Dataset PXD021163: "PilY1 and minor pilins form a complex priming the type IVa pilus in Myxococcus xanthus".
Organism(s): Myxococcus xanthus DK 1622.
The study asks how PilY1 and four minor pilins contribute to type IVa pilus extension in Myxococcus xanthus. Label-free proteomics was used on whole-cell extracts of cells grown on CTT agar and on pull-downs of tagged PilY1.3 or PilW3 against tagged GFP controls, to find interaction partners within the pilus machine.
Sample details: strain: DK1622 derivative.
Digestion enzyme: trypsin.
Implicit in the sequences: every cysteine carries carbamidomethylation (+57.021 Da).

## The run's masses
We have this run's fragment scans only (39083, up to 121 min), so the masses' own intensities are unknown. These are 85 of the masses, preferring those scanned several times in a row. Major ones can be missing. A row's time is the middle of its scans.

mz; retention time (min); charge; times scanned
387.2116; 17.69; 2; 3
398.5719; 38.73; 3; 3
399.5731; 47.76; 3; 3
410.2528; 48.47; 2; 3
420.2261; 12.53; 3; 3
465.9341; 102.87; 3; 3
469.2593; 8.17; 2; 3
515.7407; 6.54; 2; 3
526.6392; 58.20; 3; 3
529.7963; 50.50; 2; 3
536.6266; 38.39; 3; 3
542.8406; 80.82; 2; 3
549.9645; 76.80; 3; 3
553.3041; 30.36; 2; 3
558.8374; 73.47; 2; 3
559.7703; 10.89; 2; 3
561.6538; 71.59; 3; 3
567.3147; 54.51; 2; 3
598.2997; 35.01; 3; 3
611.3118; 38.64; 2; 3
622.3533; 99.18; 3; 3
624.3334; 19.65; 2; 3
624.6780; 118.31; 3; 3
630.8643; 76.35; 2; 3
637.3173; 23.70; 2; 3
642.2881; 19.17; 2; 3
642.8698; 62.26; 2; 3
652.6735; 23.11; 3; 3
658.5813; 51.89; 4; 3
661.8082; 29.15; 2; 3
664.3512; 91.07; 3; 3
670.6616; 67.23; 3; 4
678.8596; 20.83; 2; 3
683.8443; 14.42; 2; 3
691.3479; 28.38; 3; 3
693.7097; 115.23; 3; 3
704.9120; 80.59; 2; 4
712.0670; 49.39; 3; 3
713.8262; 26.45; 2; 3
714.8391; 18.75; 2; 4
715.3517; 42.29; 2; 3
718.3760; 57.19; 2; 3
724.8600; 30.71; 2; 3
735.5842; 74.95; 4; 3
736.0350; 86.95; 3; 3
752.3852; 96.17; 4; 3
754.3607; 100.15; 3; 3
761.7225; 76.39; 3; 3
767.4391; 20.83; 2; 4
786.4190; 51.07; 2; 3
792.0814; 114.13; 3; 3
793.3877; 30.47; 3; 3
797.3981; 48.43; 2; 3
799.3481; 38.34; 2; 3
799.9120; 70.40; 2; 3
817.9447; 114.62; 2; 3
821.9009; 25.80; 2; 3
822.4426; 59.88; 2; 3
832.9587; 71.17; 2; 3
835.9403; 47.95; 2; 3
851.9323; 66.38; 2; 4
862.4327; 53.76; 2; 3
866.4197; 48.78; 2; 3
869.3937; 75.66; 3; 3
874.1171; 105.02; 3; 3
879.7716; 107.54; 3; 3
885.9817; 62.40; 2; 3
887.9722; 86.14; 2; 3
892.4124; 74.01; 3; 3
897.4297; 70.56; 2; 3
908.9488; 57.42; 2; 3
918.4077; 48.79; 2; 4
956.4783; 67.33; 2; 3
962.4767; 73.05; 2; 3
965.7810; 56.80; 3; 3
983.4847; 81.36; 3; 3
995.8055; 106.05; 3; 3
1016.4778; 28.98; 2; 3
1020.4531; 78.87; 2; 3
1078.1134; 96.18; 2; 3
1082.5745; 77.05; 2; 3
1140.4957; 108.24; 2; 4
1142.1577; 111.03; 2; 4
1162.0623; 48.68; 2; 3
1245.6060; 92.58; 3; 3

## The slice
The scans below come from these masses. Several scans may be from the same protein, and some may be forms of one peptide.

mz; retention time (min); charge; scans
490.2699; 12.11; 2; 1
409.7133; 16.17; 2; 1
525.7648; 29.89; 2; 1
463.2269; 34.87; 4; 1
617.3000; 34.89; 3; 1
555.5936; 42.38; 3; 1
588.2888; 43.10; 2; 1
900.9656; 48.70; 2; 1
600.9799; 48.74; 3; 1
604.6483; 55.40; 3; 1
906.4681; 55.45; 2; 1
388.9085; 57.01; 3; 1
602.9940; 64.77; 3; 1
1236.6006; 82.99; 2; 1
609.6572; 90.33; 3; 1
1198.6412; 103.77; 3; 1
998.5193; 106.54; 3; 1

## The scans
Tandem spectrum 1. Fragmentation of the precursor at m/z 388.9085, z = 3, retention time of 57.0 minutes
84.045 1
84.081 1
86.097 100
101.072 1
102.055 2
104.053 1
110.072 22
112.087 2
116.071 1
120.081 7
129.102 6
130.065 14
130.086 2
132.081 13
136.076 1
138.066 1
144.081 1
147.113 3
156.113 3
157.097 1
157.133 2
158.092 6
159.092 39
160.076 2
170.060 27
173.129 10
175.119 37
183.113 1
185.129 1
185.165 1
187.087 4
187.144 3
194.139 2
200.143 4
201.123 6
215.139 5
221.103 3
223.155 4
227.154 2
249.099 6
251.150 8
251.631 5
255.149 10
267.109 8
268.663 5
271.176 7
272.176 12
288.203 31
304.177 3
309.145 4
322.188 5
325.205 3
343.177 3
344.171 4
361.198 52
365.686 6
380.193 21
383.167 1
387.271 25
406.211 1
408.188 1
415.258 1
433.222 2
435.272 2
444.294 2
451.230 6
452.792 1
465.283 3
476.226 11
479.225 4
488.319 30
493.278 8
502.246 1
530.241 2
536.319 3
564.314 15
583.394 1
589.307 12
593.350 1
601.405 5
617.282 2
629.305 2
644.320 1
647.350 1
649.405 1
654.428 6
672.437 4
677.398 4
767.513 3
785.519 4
Fragment assignments: 175.119 is y1 | 288.203 is y2 | 387.271 is y3 | 194.139 is y3²⁺ | 488.319 is y4 | 601.405 is y5 | 672.437 is y6 | 785.519 is y7 | 380.193 is b3 | 493.278 is b4 | 564.314 is b5 | 677.398 is b6 | 158.092 is y1-NH3 | 271.176 is y2-NH3 | 583.394 is y5-H2O | 654.428 is y6-H2O | 767.513 is y7-H2O | 452.792 is y8-H2O²⁺ | 215.139 is a2 | 465.283 is a4 | 536.319 is a5 | 649.405 is a6 | 157.133 is internal LA-CO | 173.129 is internal TV-CO | 183.113 is internal TV-H2O | 185.129 is internal LA | 201.123 is internal TV | 223.155 is internal HL-CO | 249.099 is internal EH-H2O | 251.150 is internal HL | 267.109 is internal EH | 322.188 is internal HLA | 435.272 is internal HLAL | 451.230 is internal EHLA | 84.045 is imm E-H2O | 86.097 is imm L/I | 102.055 is imm E | 110.072 is imm H | 112.087 is imm R-NH3
Assignment: LEHLALTVLR
Estimated confidence: secure, 99%
Protein: Acetylornithine deacetylase (argE, O68873)

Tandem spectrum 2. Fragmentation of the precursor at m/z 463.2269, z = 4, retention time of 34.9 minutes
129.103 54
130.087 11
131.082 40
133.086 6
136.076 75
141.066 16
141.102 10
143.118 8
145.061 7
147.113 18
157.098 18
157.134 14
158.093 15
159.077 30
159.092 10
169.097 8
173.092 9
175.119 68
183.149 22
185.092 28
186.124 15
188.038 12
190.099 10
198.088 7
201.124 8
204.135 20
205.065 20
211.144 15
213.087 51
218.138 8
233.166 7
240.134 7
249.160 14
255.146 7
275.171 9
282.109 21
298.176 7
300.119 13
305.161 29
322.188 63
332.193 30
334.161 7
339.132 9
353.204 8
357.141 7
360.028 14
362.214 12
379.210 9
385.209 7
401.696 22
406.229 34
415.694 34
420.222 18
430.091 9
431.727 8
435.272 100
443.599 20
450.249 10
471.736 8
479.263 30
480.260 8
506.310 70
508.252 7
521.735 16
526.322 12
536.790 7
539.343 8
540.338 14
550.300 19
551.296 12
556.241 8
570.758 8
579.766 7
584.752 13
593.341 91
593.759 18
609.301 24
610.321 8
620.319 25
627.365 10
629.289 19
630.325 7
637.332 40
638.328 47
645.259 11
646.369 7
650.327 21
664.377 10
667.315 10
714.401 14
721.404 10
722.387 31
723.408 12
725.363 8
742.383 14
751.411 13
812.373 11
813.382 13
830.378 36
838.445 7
Fragment assignments: 175.119 is y1 | 322.188 is y2 | 435.272 is y3 | 218.138 is y3²⁺ | 506.310 is y4 | 593.341 is y5 | 664.377 is y6 | 721.404 is y7 | 186.124 is b2 | 667.315 is b7 | 334.161 is b7²⁺ | 830.378 is b8 | 415.694 is b8²⁺ | 521.735 is b10²⁺ | 593.759 is b12²⁺ | 158.093 is y1-NH3 | 305.161 is y2-NH3 | 646.369 is y6-H2O | 169.097 is b2-NH3 | 812.373 is b8-H2O | 556.241 is b11-H2O²⁺ | 584.752 is b12-H2O²⁺ | 282.109 is internal PDS-H2O | 300.119 is internal PDS | 357.141 is internal PDSG | 136.076 is imm Y
Assignment: GKEGHSAYPDSGASAIFR
Estimated confidence: secure, 99%
Protein: Acetylornithine deacetylase (argE, O68873)

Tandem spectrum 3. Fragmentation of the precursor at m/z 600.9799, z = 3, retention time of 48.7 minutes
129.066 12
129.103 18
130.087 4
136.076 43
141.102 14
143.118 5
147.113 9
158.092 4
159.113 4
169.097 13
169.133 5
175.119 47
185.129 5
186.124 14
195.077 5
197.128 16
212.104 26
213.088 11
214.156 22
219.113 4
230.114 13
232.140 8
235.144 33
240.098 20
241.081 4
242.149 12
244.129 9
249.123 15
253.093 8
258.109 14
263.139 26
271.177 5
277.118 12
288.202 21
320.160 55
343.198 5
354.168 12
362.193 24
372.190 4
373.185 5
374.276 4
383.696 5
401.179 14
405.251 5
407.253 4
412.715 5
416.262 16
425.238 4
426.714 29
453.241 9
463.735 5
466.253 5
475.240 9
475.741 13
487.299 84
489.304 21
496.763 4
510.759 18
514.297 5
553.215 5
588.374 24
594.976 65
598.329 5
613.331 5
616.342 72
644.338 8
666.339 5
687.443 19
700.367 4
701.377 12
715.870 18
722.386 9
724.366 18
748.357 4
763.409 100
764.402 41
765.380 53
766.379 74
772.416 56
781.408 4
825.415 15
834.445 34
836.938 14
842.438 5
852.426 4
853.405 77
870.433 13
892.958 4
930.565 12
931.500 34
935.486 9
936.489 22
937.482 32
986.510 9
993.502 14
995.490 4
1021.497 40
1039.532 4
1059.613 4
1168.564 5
Fragment assignments: 175.119 is y1 | 288.202 is y2 | 416.262 is y3 | 487.299 is y4 | 616.342 is y5 | 763.409 is y6 | 834.445 is y7 | 931.500 is y8 | 466.253 is y8²⁺ | 666.339 is y11²⁺ | 715.870 is y12²⁺ | 772.416 is y13²⁺ | 836.938 is y14²⁺ | 258.109 is b2 | 870.433 is b7 | 158.092 is y1-NH3 | 271.177 is y2-NH3 | 598.329 is y5-H2O | 240.098 is b2-H2O | 241.081 is b2-NH3 | 354.168 is b3-NH3 | 724.366 is b6-NH3 | 362.193 is b6-H2O²⁺ | 852.426 is b7-H2O | 853.405 is b7-NH3 | 426.714 is b7-H2O²⁺ | 475.240 is b8-H2O²⁺ | 1021.497 is b9-NH3 | 510.759 is b9-H2O²⁺ | 1168.564 is b10-NH3 | 748.357 is b13-H2O²⁺ | 230.114 is a2 | 343.198 is a3 | 842.438 is a7 | 594.976 is precursor-H2O³⁺ | 141.102 is internal PA-CO | 169.097 is internal PA | 214.156 is internal QI-CO | 219.113 is internal AF | 242.149 is internal QI | 249.123 is internal FE-CO | 277.118 is internal FE | 401.179 is internal RDE
Assignment: QELVRDEPAFEAQIR
Estimated confidence: secure, 99%
Protein: Acetylornithine deacetylase (argE, O68873)

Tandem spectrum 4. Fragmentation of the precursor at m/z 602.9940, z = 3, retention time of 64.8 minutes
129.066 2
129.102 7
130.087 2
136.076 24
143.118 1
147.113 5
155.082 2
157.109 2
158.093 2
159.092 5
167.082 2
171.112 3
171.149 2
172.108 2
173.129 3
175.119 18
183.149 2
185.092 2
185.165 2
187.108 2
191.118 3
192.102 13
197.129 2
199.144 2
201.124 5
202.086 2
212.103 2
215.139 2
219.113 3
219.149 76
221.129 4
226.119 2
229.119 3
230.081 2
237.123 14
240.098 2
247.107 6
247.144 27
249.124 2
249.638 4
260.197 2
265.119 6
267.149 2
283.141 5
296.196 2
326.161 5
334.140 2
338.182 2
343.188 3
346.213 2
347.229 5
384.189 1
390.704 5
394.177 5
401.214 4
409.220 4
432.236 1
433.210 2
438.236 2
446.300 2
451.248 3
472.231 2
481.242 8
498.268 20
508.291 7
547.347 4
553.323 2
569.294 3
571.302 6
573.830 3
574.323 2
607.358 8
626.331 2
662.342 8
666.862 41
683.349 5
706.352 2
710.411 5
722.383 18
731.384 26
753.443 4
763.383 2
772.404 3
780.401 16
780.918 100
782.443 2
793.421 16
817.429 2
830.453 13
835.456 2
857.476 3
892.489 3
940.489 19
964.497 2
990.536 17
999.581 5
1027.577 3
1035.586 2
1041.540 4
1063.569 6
Fragment assignments: 175.119 is y1 | 401.214 is y3 | 498.268 is y4 | 249.638 is y4²⁺ | 626.331 is y5 | 683.349 is y6 | 780.401 is y7 | 390.704 is y7²⁺ | 990.536 is y9 | 666.862 is y11²⁺ | 731.384 is y12²⁺ | 780.918 is y13²⁺ | 830.453 is y14²⁺ | 247.144 is b2 | 346.213 is b3 | 817.429 is b6 | 409.220 is b6²⁺ | 1027.577 is b8 | 157.109 is y1-H2O | 158.093 is y1-NH3 | 384.189 is y3-NH3 | 481.242 is y4-NH3 | 722.383 is y12-H2O²⁺ | 772.404 is y13-NH3²⁺ | 219.149 is a2 | 999.581 is a8 | 155.082 is internal PG | 171.149 is internal VV-CO | 199.144 is internal VV | 201.124 is internal VE-CO | 226.119 is internal QP | 229.119 is internal VE | 283.141 is internal PGQ | 343.188 is internal WR | 472.231 is internal EWR | 553.323 is internal WRPI | 571.302 is internal VEWR | 159.092 is imm W
Assignment: FVVEWRPIPGQPPER
Estimated confidence: secure, 99%
Protein: Acetylornithine deacetylase (argE, O68873)
Likely co-fragmented peptide: YTFADVVAYR (2+, m/z 602.80): 265.119 is b2 | 338.182 is y2 | 508.291 is y4 | 607.358 is y5 | 793.421 is y7 | 940.489 is y8 | 1041.540 is y9

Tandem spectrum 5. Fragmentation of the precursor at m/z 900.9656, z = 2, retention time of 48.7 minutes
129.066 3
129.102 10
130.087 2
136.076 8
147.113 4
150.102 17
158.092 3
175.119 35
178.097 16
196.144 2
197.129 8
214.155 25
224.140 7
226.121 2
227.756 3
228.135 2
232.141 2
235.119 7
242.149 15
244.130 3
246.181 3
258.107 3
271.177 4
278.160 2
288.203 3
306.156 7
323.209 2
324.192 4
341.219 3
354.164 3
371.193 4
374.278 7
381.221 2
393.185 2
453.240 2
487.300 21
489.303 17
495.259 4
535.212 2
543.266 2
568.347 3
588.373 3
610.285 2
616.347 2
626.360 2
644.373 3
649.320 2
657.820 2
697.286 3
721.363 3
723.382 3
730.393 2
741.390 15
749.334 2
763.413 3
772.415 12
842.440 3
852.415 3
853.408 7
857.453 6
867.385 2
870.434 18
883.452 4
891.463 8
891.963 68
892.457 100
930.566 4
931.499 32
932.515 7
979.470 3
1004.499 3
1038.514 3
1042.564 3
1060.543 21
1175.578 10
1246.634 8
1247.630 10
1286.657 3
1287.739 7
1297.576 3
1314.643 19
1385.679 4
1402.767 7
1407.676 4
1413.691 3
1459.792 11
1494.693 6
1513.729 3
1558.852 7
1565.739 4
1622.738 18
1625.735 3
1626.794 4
The same neutral mass as scan 3, in a different charge state and at about the same time. The peaks in common include scan 3's b7, y1, y2, y4, y5, y6, y8 and y13²⁺.
Fragment assignments: 175.119 is y1 | 288.203 is y2 | 487.300 is y4 | 616.347 is y5 | 763.413 is y6 | 931.499 is y8 | 1060.543 is y9 | 1175.578 is y10 | 772.415 is y13²⁺ | 258.107 is b2 | 371.193 is b3 | 626.360 is b5 | 741.390 is b6 | 870.434 is b7 | 1038.514 is b9 | 1314.643 is b11 | 657.820 is b11²⁺ | 1385.679 is b12 | 1513.729 is b13 | 158.092 is y1-NH3 | 271.177 is y2-NH3 | 354.164 is b3-NH3 | 453.240 is b4-NH3 | 723.382 is b6-H2O | 852.415 is b7-H2O | 853.408 is b7-NH3 | 842.440 is a7 | 891.963 is precursor-H2O²⁺ | 892.457 is precursor-NH3²⁺ | 214.155 is internal QI-CO | 242.149 is internal QI
Assignment: QELVRDEPAFEAQIR
Estimated confidence: secure, 99%
Protein: Acetylornithine deacetylase (argE, O68873)

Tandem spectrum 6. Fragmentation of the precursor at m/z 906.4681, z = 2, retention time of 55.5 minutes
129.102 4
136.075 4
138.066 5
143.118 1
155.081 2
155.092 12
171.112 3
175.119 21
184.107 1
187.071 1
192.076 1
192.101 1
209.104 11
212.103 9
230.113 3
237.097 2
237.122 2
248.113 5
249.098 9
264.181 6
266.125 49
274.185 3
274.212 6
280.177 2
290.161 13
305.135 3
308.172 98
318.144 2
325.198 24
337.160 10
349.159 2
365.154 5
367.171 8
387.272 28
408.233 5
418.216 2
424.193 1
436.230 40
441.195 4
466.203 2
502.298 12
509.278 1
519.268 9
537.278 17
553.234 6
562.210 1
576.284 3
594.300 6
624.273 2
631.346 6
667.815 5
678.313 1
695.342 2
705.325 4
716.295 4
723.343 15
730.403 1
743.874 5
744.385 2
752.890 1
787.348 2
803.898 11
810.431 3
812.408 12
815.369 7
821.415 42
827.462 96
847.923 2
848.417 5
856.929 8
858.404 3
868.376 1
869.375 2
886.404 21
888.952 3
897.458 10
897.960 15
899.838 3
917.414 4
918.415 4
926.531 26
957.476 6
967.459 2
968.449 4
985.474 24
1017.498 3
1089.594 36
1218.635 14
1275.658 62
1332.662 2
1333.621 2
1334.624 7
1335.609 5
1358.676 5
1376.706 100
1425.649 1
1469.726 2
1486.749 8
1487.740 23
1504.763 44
Fragment assignments: 175.119 is y1 | 274.185 is y2 | 387.272 is y3 | 502.298 is y4 | 631.346 is y5 | 730.403 is y6 | 827.462 is y7 | 926.531 is y8 | 1089.594 is y9 | 1218.635 is y10 | 1275.658 is y11 | 1376.706 is y12 | 1504.763 is y13 | 752.890 is y13²⁺ | 821.415 is y14²⁺ | 856.929 is y15²⁺ | 171.112 is b2 | 308.172 is b3 | 436.230 is b4 | 537.278 is b5 | 594.300 is b6 | 723.343 is b7 | 886.404 is b8 | 985.474 is b9 | 810.431 is y7-NH3 | 1486.749 is y13-H2O | 1487.740 is y13-NH3 | 743.874 is y13-H2O²⁺ | 812.408 is y14-H2O²⁺ | 847.923 is y15-H2O²⁺ | 848.417 is y15-NH3²⁺ | 290.161 is b3-H2O | 418.216 is b4-H2O | 519.268 is b5-H2O | 576.284 is b6-H2O | 705.325 is b7-H2O | 869.375 is b8-NH3 | 967.459 is b9-H2O | 968.449 is b9-NH3 | 143.118 is a2 | 280.177 is a3 | 408.233 is a4 | 695.342 is a7 | 957.476 is a9 | 897.458 is precursor-H2O²⁺ | 897.960 is precursor-NH3²⁺ | 187.071 is internal GE | 209.104 is internal AH | 212.103 is internal QT-H2O | 230.113 is internal QT | 266.125 is internal HQ | 337.160 is internal AHQ | 349.159 is internal HQT-H2O | 367.171 is internal HQT | 424.193 is internal HQTG | 441.195 is internal PVED | 136.075 is imm Y
Assignment: VAHQTGEYVPVEDLVR
Estimated confidence: secure, 99%
Protein: Acetylornithine deacetylase (argE, O68873)

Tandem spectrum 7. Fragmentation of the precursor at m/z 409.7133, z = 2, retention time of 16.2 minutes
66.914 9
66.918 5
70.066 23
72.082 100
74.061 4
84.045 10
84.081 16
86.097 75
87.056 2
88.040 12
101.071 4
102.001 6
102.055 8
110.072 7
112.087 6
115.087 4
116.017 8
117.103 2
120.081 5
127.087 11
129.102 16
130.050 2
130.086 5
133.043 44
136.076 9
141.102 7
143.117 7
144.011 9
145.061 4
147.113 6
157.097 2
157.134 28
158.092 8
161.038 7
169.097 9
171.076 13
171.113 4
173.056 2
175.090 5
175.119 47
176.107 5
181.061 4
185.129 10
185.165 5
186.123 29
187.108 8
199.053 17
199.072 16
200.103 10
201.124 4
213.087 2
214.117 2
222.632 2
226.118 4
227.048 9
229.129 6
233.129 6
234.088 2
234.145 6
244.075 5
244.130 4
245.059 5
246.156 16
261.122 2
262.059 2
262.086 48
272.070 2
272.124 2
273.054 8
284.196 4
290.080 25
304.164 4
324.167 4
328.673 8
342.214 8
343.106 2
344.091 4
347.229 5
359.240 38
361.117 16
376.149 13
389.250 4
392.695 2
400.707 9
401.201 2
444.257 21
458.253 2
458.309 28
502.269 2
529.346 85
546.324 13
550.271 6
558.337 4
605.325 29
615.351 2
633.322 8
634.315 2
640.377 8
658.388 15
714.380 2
Fragment assignments: 175.119 is y1 | 246.156 is y2 | 359.240 is y3 | 458.309 is y4 | 529.346 is y5 | 658.388 is y6 | 290.080 is b2 | 361.117 is b3 | 158.092 is y1-NH3 | 229.129 is y2-NH3 | 342.214 is y3-NH3 | 640.377 is y6-H2O | 272.070 is b2-H2O | 343.106 is b3-H2O | 133.043 is a1 | 262.086 is a2 | 400.707 is precursor-H2O²⁺ | 401.201 is precursor-NH3²⁺ | 143.117 is internal AV-CO | 157.134 is internal LA-CO | 171.113 is internal AV | 185.129 is internal LA | 284.196 is internal AVL | 72.082 is imm V | 84.045 is imm E-H2O | 86.097 is imm L/I | 102.055 is imm E | 112.087 is imm R-NH3
Assignment: CEAVLAR
Estimated confidence: secure, 99%
Protein: Acetylornithine deacetylase (argE, O68873)

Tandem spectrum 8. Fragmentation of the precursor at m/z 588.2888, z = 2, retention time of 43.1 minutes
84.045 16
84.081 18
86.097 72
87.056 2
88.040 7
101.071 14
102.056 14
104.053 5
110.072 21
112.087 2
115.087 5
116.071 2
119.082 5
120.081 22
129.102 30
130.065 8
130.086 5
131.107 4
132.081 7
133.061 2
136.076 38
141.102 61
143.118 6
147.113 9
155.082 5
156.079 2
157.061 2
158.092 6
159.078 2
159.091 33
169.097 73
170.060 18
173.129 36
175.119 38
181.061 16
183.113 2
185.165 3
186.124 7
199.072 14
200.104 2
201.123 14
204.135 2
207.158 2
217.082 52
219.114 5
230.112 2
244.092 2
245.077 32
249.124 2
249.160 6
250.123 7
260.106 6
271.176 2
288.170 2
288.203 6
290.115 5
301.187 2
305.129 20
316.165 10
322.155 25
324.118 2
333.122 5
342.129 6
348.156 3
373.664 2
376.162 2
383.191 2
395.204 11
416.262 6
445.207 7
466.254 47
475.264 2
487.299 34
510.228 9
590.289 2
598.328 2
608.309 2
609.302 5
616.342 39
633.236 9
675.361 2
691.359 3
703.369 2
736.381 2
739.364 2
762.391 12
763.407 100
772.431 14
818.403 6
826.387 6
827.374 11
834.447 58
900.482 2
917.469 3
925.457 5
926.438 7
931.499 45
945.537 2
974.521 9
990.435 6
Relative to scan 5, the neutral mass is about 625.35 Da lighter. The peaks in common include scan 5's y1, y2, y4, y5, y6 and y8. Moved by the same mass: that scan's b7 to 245.077 (b2 here).
Fragment assignments: 175.119 is y1 | 288.203 is y2 | 416.262 is y3 | 487.299 is y4 | 616.342 is y5 | 763.407 is y6 | 834.447 is y7 | 931.499 is y8 | 466.254 is y8²⁺ | 245.077 is b2 | 342.129 is b3 | 158.092 is y1-NH3 | 271.176 is y2-NH3 | 598.328 is y5-H2O | 324.118 is b3-H2O | 88.040 is a1 | 217.082 is a2 | 141.102 is internal PA-CO | 169.097 is internal PA | 200.104 is internal AQ | 219.114 is internal AF | 316.165 is internal PAF | 348.156 is internal AFE | 445.207 is internal EPAF | 84.045 is imm E-H2O | 86.097 is imm L/I | 101.071 is imm Q | 102.056 is imm E | 112.087 is imm R-NH3 | 120.081 is imm F
Assignment: DEPAFEAQIR
Estimated confidence: secure, 99%
Protein: Acetylornithine deacetylase (argE, O68873)

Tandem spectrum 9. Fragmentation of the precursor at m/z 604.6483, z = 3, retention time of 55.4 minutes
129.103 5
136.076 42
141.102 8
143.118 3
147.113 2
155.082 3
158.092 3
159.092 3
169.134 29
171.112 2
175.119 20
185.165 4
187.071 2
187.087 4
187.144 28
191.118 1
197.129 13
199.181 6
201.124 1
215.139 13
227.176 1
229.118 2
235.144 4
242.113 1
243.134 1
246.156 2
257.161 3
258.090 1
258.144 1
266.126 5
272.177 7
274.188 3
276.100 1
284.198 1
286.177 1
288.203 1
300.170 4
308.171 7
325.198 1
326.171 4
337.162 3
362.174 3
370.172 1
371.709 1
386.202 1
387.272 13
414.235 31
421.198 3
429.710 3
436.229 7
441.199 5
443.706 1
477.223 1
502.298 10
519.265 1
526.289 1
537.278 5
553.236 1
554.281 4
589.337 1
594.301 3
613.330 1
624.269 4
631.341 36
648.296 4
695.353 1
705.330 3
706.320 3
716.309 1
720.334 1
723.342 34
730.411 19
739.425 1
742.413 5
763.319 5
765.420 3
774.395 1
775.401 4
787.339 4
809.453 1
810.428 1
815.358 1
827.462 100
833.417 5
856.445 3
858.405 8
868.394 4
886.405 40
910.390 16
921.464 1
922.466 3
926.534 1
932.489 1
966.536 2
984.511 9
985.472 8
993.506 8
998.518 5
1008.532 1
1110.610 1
The same neutral mass as scan 6, at another charge and at about the same time. Recurring here: that scan's y1, y2, y3, y4, y5, y6, y7 and y8.
Fragment assignments: 175.119 is y1 | 274.188 is y2 | 387.272 is y3 | 502.298 is y4 | 631.341 is y5 | 730.411 is y6 | 827.462 is y7 | 414.235 is y7²⁺ | 926.534 is y8 | 171.112 is b2 | 308.171 is b3 | 436.229 is b4 | 537.278 is b5 | 594.301 is b6 | 723.342 is b7 | 362.174 is b7²⁺ | 886.405 is b8 | 443.706 is b8²⁺ | 985.472 is b9 | 158.092 is y1-NH3 | 257.161 is y2-NH3 | 613.330 is y5-H2O | 809.453 is y7-H2O | 810.428 is y7-NH3 | 519.265 is b5-H2O | 705.330 is b7-H2O | 706.320 is b7-NH3 | 868.394 is b8-H2O | 143.118 is a2 | 858.405 is a8 | 169.134 is internal VP-CO | 187.071 is internal GE | 197.129 is internal VP | 201.124 is internal VE-CO | 229.118 is internal VE | 266.126 is internal HQ | 326.171 is internal PVE | 337.162 is internal AHQ | 441.199 is internal PVED | 554.281 is internal PVEDL | 136.076 is imm Y
Assignment: VAHQTGEYVPVEDLVR
Estimated confidence: secure, 99%
Protein: Acetylornithine deacetylase (argE, O68873)

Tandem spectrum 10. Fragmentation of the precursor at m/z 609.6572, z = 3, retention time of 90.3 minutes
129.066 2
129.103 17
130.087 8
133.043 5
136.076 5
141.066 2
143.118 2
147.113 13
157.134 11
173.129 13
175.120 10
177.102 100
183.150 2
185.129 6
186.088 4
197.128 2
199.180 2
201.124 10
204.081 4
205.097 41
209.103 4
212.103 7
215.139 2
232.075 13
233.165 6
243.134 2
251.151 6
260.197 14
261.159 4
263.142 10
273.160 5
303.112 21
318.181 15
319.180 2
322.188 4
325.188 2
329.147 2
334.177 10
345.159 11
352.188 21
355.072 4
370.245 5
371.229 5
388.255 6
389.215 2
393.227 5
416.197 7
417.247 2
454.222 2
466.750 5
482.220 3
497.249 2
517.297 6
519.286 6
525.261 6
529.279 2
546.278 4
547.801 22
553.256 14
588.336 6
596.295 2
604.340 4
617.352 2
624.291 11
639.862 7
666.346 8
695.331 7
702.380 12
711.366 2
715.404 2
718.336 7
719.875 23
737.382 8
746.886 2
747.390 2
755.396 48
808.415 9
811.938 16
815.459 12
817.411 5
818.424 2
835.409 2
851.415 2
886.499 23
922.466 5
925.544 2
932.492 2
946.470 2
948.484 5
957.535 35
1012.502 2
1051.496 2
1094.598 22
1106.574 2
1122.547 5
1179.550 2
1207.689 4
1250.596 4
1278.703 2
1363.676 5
Fragment assignments: 147.113 is y1 | 260.197 is y2 | 388.255 is y3 | 517.297 is y4 | 588.336 is y5 | 702.380 is y6 | 815.459 is y7 | 886.499 is y8 | 957.535 is y9 | 1094.598 is y10 | 547.801 is y10²⁺ | 1207.689 is y11 | 604.340 is y11²⁺ | 1278.703 is y12 | 639.862 is y12²⁺ | 719.875 is y13²⁺ | 755.396 is y14²⁺ | 811.938 is y15²⁺ | 205.097 is b2 | 318.181 is b3 | 389.215 is b4 | 1012.502 is b10 | 129.103 is y1-H2O | 130.087 is y1-NH3 | 370.245 is y3-H2O | 371.229 is y3-NH3 | 746.886 is y14-NH3²⁺ | 177.102 is a2 | 157.134 is internal IA-CO | 185.129 is internal IA | 186.088 is internal NA | 204.081 is internal AC-CO | 209.103 is internal HA | 232.075 is internal AC | 233.165 is internal FI-CO | 251.151 is internal LH | 261.159 is internal FI | 303.112 is internal ACA | 322.188 is internal ALH | 329.147 is internal AEQ | 345.159 is internal IAC | 393.227 is internal ALHA | 416.197 is internal IACA | 482.220 is internal CALH | 133.043 is imm C(cam) | 747.390 is y14-NH3²⁺ iso1
Assignment: GFIACALHAALNAEQLK
Estimated confidence: secure, 99%
Protein: Acetylornithine deacetylase (argE, O68873)

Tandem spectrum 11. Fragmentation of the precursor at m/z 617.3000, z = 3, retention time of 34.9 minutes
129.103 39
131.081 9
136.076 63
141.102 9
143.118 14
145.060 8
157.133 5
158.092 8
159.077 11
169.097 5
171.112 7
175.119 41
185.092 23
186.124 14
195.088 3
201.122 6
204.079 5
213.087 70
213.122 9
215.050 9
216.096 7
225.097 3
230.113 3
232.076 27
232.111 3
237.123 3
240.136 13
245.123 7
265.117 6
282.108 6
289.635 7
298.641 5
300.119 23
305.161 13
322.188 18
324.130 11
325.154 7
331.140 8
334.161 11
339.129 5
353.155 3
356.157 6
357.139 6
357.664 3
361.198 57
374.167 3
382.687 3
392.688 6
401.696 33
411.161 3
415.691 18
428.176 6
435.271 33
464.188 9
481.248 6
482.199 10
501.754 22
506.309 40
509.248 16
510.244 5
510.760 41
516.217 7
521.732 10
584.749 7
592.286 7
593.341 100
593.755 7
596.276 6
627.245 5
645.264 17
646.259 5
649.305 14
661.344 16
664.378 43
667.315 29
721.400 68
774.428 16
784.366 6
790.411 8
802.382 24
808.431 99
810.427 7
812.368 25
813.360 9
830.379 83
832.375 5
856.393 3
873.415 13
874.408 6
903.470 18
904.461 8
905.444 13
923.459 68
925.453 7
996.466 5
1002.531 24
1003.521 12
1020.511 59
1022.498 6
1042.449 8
The same neutral mass as scan 2, in a different charge state and at about the same time. Recurring here: that scan's b12²⁺, y1, y2, y3, y4, y5, y6 and y7.
Fragment assignments: 175.119 is y1 | 322.188 is y2 | 435.271 is y3 | 506.309 is y4 | 593.341 is y5 | 664.378 is y6 | 721.400 is y7 | 808.431 is y8 | 923.459 is y9 | 1020.511 is y10 | 510.760 is y10²⁺ | 592.286 is y11²⁺ | 186.124 is b2 | 509.248 is b5 | 596.276 is b6 | 298.641 is b6²⁺ | 667.315 is b7 | 334.161 is b7²⁺ | 830.379 is b8 | 415.691 is b8²⁺ | 1042.449 is b10 | 521.732 is b10²⁺ | 593.755 is b12²⁺ | 158.092 is y1-NH3 | 305.161 is y2-NH3 | 905.444 is y9-H2O | 501.754 is y10-H2O²⁺ | 169.097 is b2-NH3 | 289.635 is b6-H2O²⁺ | 649.305 is b7-H2O | 325.154 is b7-H2O²⁺ | 812.368 is b8-H2O | 813.360 is b8-NH3 | 584.749 is b12-H2O²⁺ | 802.382 is a8 | 131.081 is internal SA-CO | 145.060 is internal SG | 159.077 is internal SA | 185.092 is internal PD-CO | 195.088 is internal GH | 213.087 is internal PD | 216.096 is internal SGA | 225.097 is internal HS | 230.113 is internal ASA | 282.108 is internal PDS-H2O | 300.119 is internal PDS | 324.130 is internal EGH | 353.155 is internal GHSA | 357.139 is internal PDSG | 411.161 is internal EGHS | 428.176 is internal PDSGA | 136.076 is imm Y
Assignment: GKEGHSAYPDSGASAIFR
Estimated confidence: secure, 99%
Protein: Acetylornithine deacetylase (argE, O68873)
Likely co-fragmented peptide: ACVELGKDWR (2+, m/z 617.30): 232.076 is b2 | 361.198 is y2 | 661.344 is y5 | 774.428 is y6 | 873.415 is b8 | 903.470 is y7 | 1002.531 is y8

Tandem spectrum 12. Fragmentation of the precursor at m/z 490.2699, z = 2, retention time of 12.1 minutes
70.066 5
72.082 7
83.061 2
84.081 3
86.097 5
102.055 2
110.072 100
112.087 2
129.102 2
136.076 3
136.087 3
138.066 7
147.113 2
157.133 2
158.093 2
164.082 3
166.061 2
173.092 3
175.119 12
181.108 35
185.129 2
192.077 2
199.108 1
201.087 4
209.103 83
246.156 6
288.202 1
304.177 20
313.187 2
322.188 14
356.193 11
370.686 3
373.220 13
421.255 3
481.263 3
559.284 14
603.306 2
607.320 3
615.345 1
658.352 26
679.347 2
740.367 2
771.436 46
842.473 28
Fragment assignments: 175.119 is y1 | 373.220 is y3 | 559.284 is y5 | 658.352 is y6 | 771.436 is y7 | 842.473 is y8 | 209.103 is b2 | 322.188 is b3 | 421.255 is b4 | 607.320 is b6 | 158.093 is y1-NH3 | 356.193 is y3-NH3 | 304.177 is b3-H2O | 181.108 is a2 | 481.263 is precursor-H2O²⁺ | 157.133 is internal AI-CO | 185.129 is internal AI | 199.108 is internal PT | 70.066 is imm P | 72.082 is imm V | 86.097 is imm L/I | 102.055 is imm E | 110.072 is imm H | 112.087 is imm R-NH3
Assignment: HAIVGEPTR
Estimated confidence: secure, 99%
Protein: Acetylornithine deacetylase (argE, O68873)

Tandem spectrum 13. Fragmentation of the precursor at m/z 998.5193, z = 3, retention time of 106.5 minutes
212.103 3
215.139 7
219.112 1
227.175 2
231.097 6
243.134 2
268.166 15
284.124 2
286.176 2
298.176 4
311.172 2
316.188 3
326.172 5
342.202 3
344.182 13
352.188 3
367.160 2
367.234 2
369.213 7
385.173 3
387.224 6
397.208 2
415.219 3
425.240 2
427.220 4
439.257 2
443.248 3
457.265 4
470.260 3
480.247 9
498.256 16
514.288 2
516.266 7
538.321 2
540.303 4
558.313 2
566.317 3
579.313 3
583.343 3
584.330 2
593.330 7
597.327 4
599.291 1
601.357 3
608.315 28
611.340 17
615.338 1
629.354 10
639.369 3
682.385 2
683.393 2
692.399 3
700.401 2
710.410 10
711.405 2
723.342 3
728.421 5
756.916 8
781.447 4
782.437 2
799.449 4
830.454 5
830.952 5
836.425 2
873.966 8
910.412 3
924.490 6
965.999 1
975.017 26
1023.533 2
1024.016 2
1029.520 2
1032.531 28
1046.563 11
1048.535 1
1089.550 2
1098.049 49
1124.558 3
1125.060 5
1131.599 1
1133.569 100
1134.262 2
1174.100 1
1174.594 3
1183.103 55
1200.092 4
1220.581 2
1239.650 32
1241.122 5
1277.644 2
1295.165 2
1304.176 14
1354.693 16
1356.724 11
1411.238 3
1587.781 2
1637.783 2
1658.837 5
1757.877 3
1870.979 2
Fragment assignments: 608.315 is y5 | 723.342 is y6 | 836.425 is y7 | 1046.563 is y9 | 1356.724 is y12 | 756.916 is y13²⁺ | 830.454 is y14²⁺ | 873.966 is y15²⁺ | 924.490 is y16²⁺ | 975.017 is y17²⁺ | 1032.531 is y18²⁺ | 1098.049 is y19²⁺ | 1133.569 is y20²⁺ | 1183.103 is y21²⁺ | 1239.650 is y22²⁺ | 1304.176 is y23²⁺ | 1354.693 is y24²⁺ | 1411.238 is y25²⁺ | 286.176 is b3 | 387.224 is b4 | 516.266 is b5 | 629.354 is b6 | 728.421 is b7 | 799.449 is b8 | 1023.533 is y18-H2O²⁺ | 1024.016 is y18-NH3²⁺ | 1124.558 is y20-H2O²⁺ | 1125.060 is y20-NH3²⁺ | 1174.100 is y21-H2O²⁺ | 1174.594 is y21-NH3²⁺ | 1295.165 is y23-H2O²⁺ | 268.166 is b3-H2O | 369.213 is b4-H2O | 498.256 is b5-H2O | 611.340 is b6-H2O | 710.410 is b7-H2O | 781.447 is b8-H2O | 601.357 is a6 | 212.103 is internal PN | 215.139 is internal TL | 227.175 is internal LI | 231.097 is internal TE | 243.134 is internal EL | 298.176 is internal TLT-H2O | 311.172 is internal PNV | 316.188 is internal TLT | 326.172 is internal LTE-H2O | 342.202 is internal ELV | 344.182 is internal LTE | 439.257 is internal PLID | 443.248 is internal TELV | 457.265 is internal LTEL | 830.952 is y14²⁺ iso1
Assignment: ATLTELVAMDTTSFRPNVPLIDYAQAR
Estimated confidence: secure, 99%
Protein: Acetylornithine deacetylase (argE, O68873)

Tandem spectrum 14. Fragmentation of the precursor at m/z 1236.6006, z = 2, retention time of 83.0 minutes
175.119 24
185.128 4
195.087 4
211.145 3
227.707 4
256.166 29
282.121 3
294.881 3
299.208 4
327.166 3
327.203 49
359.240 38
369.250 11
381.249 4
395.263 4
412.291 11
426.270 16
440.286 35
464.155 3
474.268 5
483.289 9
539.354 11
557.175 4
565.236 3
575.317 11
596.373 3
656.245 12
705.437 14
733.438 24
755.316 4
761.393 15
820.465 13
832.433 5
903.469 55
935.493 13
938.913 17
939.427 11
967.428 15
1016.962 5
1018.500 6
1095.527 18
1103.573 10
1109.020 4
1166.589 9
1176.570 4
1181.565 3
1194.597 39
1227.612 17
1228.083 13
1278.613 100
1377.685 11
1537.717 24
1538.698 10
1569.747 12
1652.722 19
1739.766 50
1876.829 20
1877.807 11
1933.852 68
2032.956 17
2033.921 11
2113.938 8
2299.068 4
Fragment assignments: 175.119 is y1 | 359.240 is y3 | 474.268 is y4 | 575.317 is y5 | 761.393 is y6 | 832.433 is y7 | 903.469 is y8 | 1018.500 is y9 | 1181.565 is y10 | 1278.613 is y11 | 1377.685 is y12 | 1537.717 is y13 | 1652.722 is y14 | 1739.766 is y15 | 1876.829 is y16 | 938.913 is y16²⁺ | 1933.852 is y17 | 967.428 is y17²⁺ | 1016.962 is y18²⁺ | 1109.020 is y20²⁺ | 256.166 is b3 | 327.203 is b4 | 440.286 is b5 | 539.354 is b6 | 596.373 is b7 | 733.438 is b8 | 820.465 is b9 | 935.493 is b10 | 1095.527 is b11 | 1194.597 is b12 | 1569.747 is b15 | 2113.938 is b20 | 1176.570 is b12-H2O | 299.208 is a4 | 412.291 is a5 | 705.437 is a8 | 1227.612 is precursor-H2O²⁺ | 1228.083 is precursor-NH3²⁺ | 185.128 is internal AL | 195.087 is internal GH | 282.121 is internal GHS | 369.250 is internal ALAL
Assignment: AALALVGHSDCVPYDAAWTDALR
Estimated confidence: secure, 99%
Protein: Acetylornithine deacetylase (argE, O68873)

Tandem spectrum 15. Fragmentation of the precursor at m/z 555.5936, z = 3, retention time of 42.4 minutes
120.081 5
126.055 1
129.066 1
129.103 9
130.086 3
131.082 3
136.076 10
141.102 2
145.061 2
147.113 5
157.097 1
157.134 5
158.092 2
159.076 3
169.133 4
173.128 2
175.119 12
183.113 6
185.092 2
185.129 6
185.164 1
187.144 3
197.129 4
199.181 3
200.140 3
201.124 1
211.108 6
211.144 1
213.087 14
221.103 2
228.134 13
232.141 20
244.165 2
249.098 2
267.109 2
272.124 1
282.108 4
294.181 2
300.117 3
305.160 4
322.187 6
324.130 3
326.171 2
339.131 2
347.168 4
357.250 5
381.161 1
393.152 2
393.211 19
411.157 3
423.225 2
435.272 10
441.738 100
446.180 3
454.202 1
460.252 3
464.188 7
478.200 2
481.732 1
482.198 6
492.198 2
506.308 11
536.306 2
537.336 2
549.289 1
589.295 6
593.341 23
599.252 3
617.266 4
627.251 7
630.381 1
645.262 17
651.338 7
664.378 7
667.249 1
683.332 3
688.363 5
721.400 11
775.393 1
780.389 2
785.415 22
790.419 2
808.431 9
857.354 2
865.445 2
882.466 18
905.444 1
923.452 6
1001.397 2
Against scan 11, the neutral mass is about 185.12 Da lighter. The peaks in common include that scan's y2, y3, y4, y5, y6, y7, y8 and y9. Moved by the same mass: that scan's b5 to 324.130 (b3 here), b7 to 482.198 (b5 here), b8 to 645.262 (b6 here).
Fragment assignments: 175.119 is y1 | 322.187 is y2 | 435.272 is y3 | 506.308 is y4 | 593.341 is y5 | 664.378 is y6 | 721.400 is y7 | 808.431 is y8 | 923.452 is y9 | 324.130 is b3 | 482.198 is b5 | 645.262 is b6 | 1001.397 is b10 | 158.092 is y1-NH3 | 305.160 is y2-NH3 | 790.419 is y8-H2O | 905.444 is y9-H2O | 393.152 is b4-H2O | 464.188 is b5-H2O | 627.251 is b6-H2O | 492.198 is b10-H2O²⁺ | 159.076 is a2 | 454.202 is a5 | 617.266 is a6 | 282.108 is internal PDS-H2O | 300.117 is internal PDS | 120.081 is imm F | 136.076 is imm Y
Assignment: EGHSAYPDSGASAIFR
Estimated confidence: secure, 98%
Protein: Acetylornithine deacetylase (argE, O68873)

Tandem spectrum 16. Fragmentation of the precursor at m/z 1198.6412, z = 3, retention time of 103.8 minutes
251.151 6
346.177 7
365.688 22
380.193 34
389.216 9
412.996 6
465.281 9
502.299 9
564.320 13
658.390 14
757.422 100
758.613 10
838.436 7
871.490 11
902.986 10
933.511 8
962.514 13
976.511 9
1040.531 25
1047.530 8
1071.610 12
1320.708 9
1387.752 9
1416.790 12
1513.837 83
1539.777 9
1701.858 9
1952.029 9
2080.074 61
Fragment assignments: 389.216 is y4 | 502.299 is y5 | 658.390 is y7 | 871.490 is y9 | 1071.610 is y11 | 1416.790 is y14 | 1513.837 is y15 | 757.422 is y15²⁺ | 380.193 is b3 | 564.320 is b5 | 902.986 is b16²⁺ | 1952.029 is b17 | 976.511 is b17²⁺ | 2080.074 is b18 | 1040.531 is b18²⁺ | 251.151 is internal HL | 346.177 is internal PFT
Assignment: LEHLALTVLREDLDEGFQPPFTTVNVGVIQGGK picked at isotope +1
Estimated confidence: probable, 90%
Protein: Acetylornithine deacetylase (argE, O68873)

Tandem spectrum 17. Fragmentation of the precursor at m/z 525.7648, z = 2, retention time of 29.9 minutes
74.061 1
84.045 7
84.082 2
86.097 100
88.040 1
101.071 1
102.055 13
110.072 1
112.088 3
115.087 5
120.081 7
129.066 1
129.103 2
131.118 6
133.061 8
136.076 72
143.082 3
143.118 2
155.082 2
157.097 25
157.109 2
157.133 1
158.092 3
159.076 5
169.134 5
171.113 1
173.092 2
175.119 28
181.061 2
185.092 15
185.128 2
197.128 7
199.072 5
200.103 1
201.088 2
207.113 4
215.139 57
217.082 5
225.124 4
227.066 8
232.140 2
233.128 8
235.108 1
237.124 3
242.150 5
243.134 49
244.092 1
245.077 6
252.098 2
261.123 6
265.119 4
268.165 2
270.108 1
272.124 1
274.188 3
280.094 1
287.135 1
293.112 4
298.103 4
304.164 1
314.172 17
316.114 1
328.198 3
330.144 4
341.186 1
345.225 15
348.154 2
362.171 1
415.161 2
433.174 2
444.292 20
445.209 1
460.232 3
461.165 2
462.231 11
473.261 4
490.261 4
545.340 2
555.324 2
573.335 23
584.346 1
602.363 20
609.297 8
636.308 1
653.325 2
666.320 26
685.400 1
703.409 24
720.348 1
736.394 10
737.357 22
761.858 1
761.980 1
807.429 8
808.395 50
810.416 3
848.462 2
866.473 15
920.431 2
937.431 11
Fragment assignments: 175.119 is y1 | 304.164 is y2 | 462.231 is y4 | 609.297 is y5 | 666.320 is y6 | 737.357 is y7 | 808.395 is y8 | 937.431 is y9 | 243.134 is b2 | 314.172 is b3 | 157.109 is y1-H2O | 158.092 is y1-NH3 | 287.135 is y2-NH3 | 445.209 is y4-NH3 | 225.124 is b2-H2O | 215.139 is a2 | 101.071 is internal AG-CO | 115.087 is internal AA-CO | 129.066 is internal AG | 143.082 is internal AA | 159.076 is internal SA | 173.092 is internal EA-CO | 200.103 is internal AAG | 201.088 is internal EA | 207.113 is internal FS-CO | 235.108 is internal FS | 272.124 is internal EAA | 84.045 is imm E-H2O | 86.097 is imm L/I | 102.055 is imm E | 112.088 is imm R-NH3 | 120.081 is imm F
Assignment: LEAAGFSAER
Estimated confidence: secure, 99%
Protein: Acetylornithine deacetylase (argE, O68873)
Likely co-fragmented peptide: SPYTGTVIGR (2+, m/z 525.78): 185.092 is b2 | 232.140 is y2 | 345.225 is y3 | 348.154 is b3 | 444.292 is y4 | 545.340 is y5 | 602.363 is y6 | 703.409 is y7 | 866.473 is y8

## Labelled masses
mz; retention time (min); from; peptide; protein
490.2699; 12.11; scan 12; HAIVGEPTR; argE
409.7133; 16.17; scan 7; CEAVLAR; argE
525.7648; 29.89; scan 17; LEAAGFSAER; argE
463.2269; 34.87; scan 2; GKEGHSAYPDSGASAIFR; argE
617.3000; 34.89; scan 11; GKEGHSAYPDSGASAIFR; argE
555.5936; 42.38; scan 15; EGHSAYPDSGASAIFR; argE
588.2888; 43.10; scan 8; DEPAFEAQIR; argE
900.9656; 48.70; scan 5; QELVRDEPAFEAQIR; argE
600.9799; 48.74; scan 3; QELVRDEPAFEAQIR; argE
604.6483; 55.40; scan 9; VAHQTGEYVPVEDLVR; argE
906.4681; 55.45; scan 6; VAHQTGEYVPVEDLVR; argE
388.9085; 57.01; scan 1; LEHLALTVLR; argE
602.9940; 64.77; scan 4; FVVEWRPIPGQPPER; argE
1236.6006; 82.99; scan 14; AALALVGHSDCVPYDAAWTDALR; argE
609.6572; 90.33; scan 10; GFIACALHAALNAEQLK; argE
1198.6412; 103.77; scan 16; LEHLALTVLREDLDEGFQPPFTTVNVGVIQGGK picked at isotope +1; argE
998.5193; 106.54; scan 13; ATLTELVAMDTTSFRPNVPLIDYAQAR; argE

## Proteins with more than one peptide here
- Scans 1, 2, 3, 4, 5, 6, 7, 8, 9, 10, 11, 12, 13, 14, 15, 16 and 17: 14 peptides of Acetylornithine deacetylase (argE, O68873). These scans cover residues 10-46, 72-94, 112-128, 159-167, 186-203, 211-243, 254-268, 278-292 and 349-371 of its 380 residues.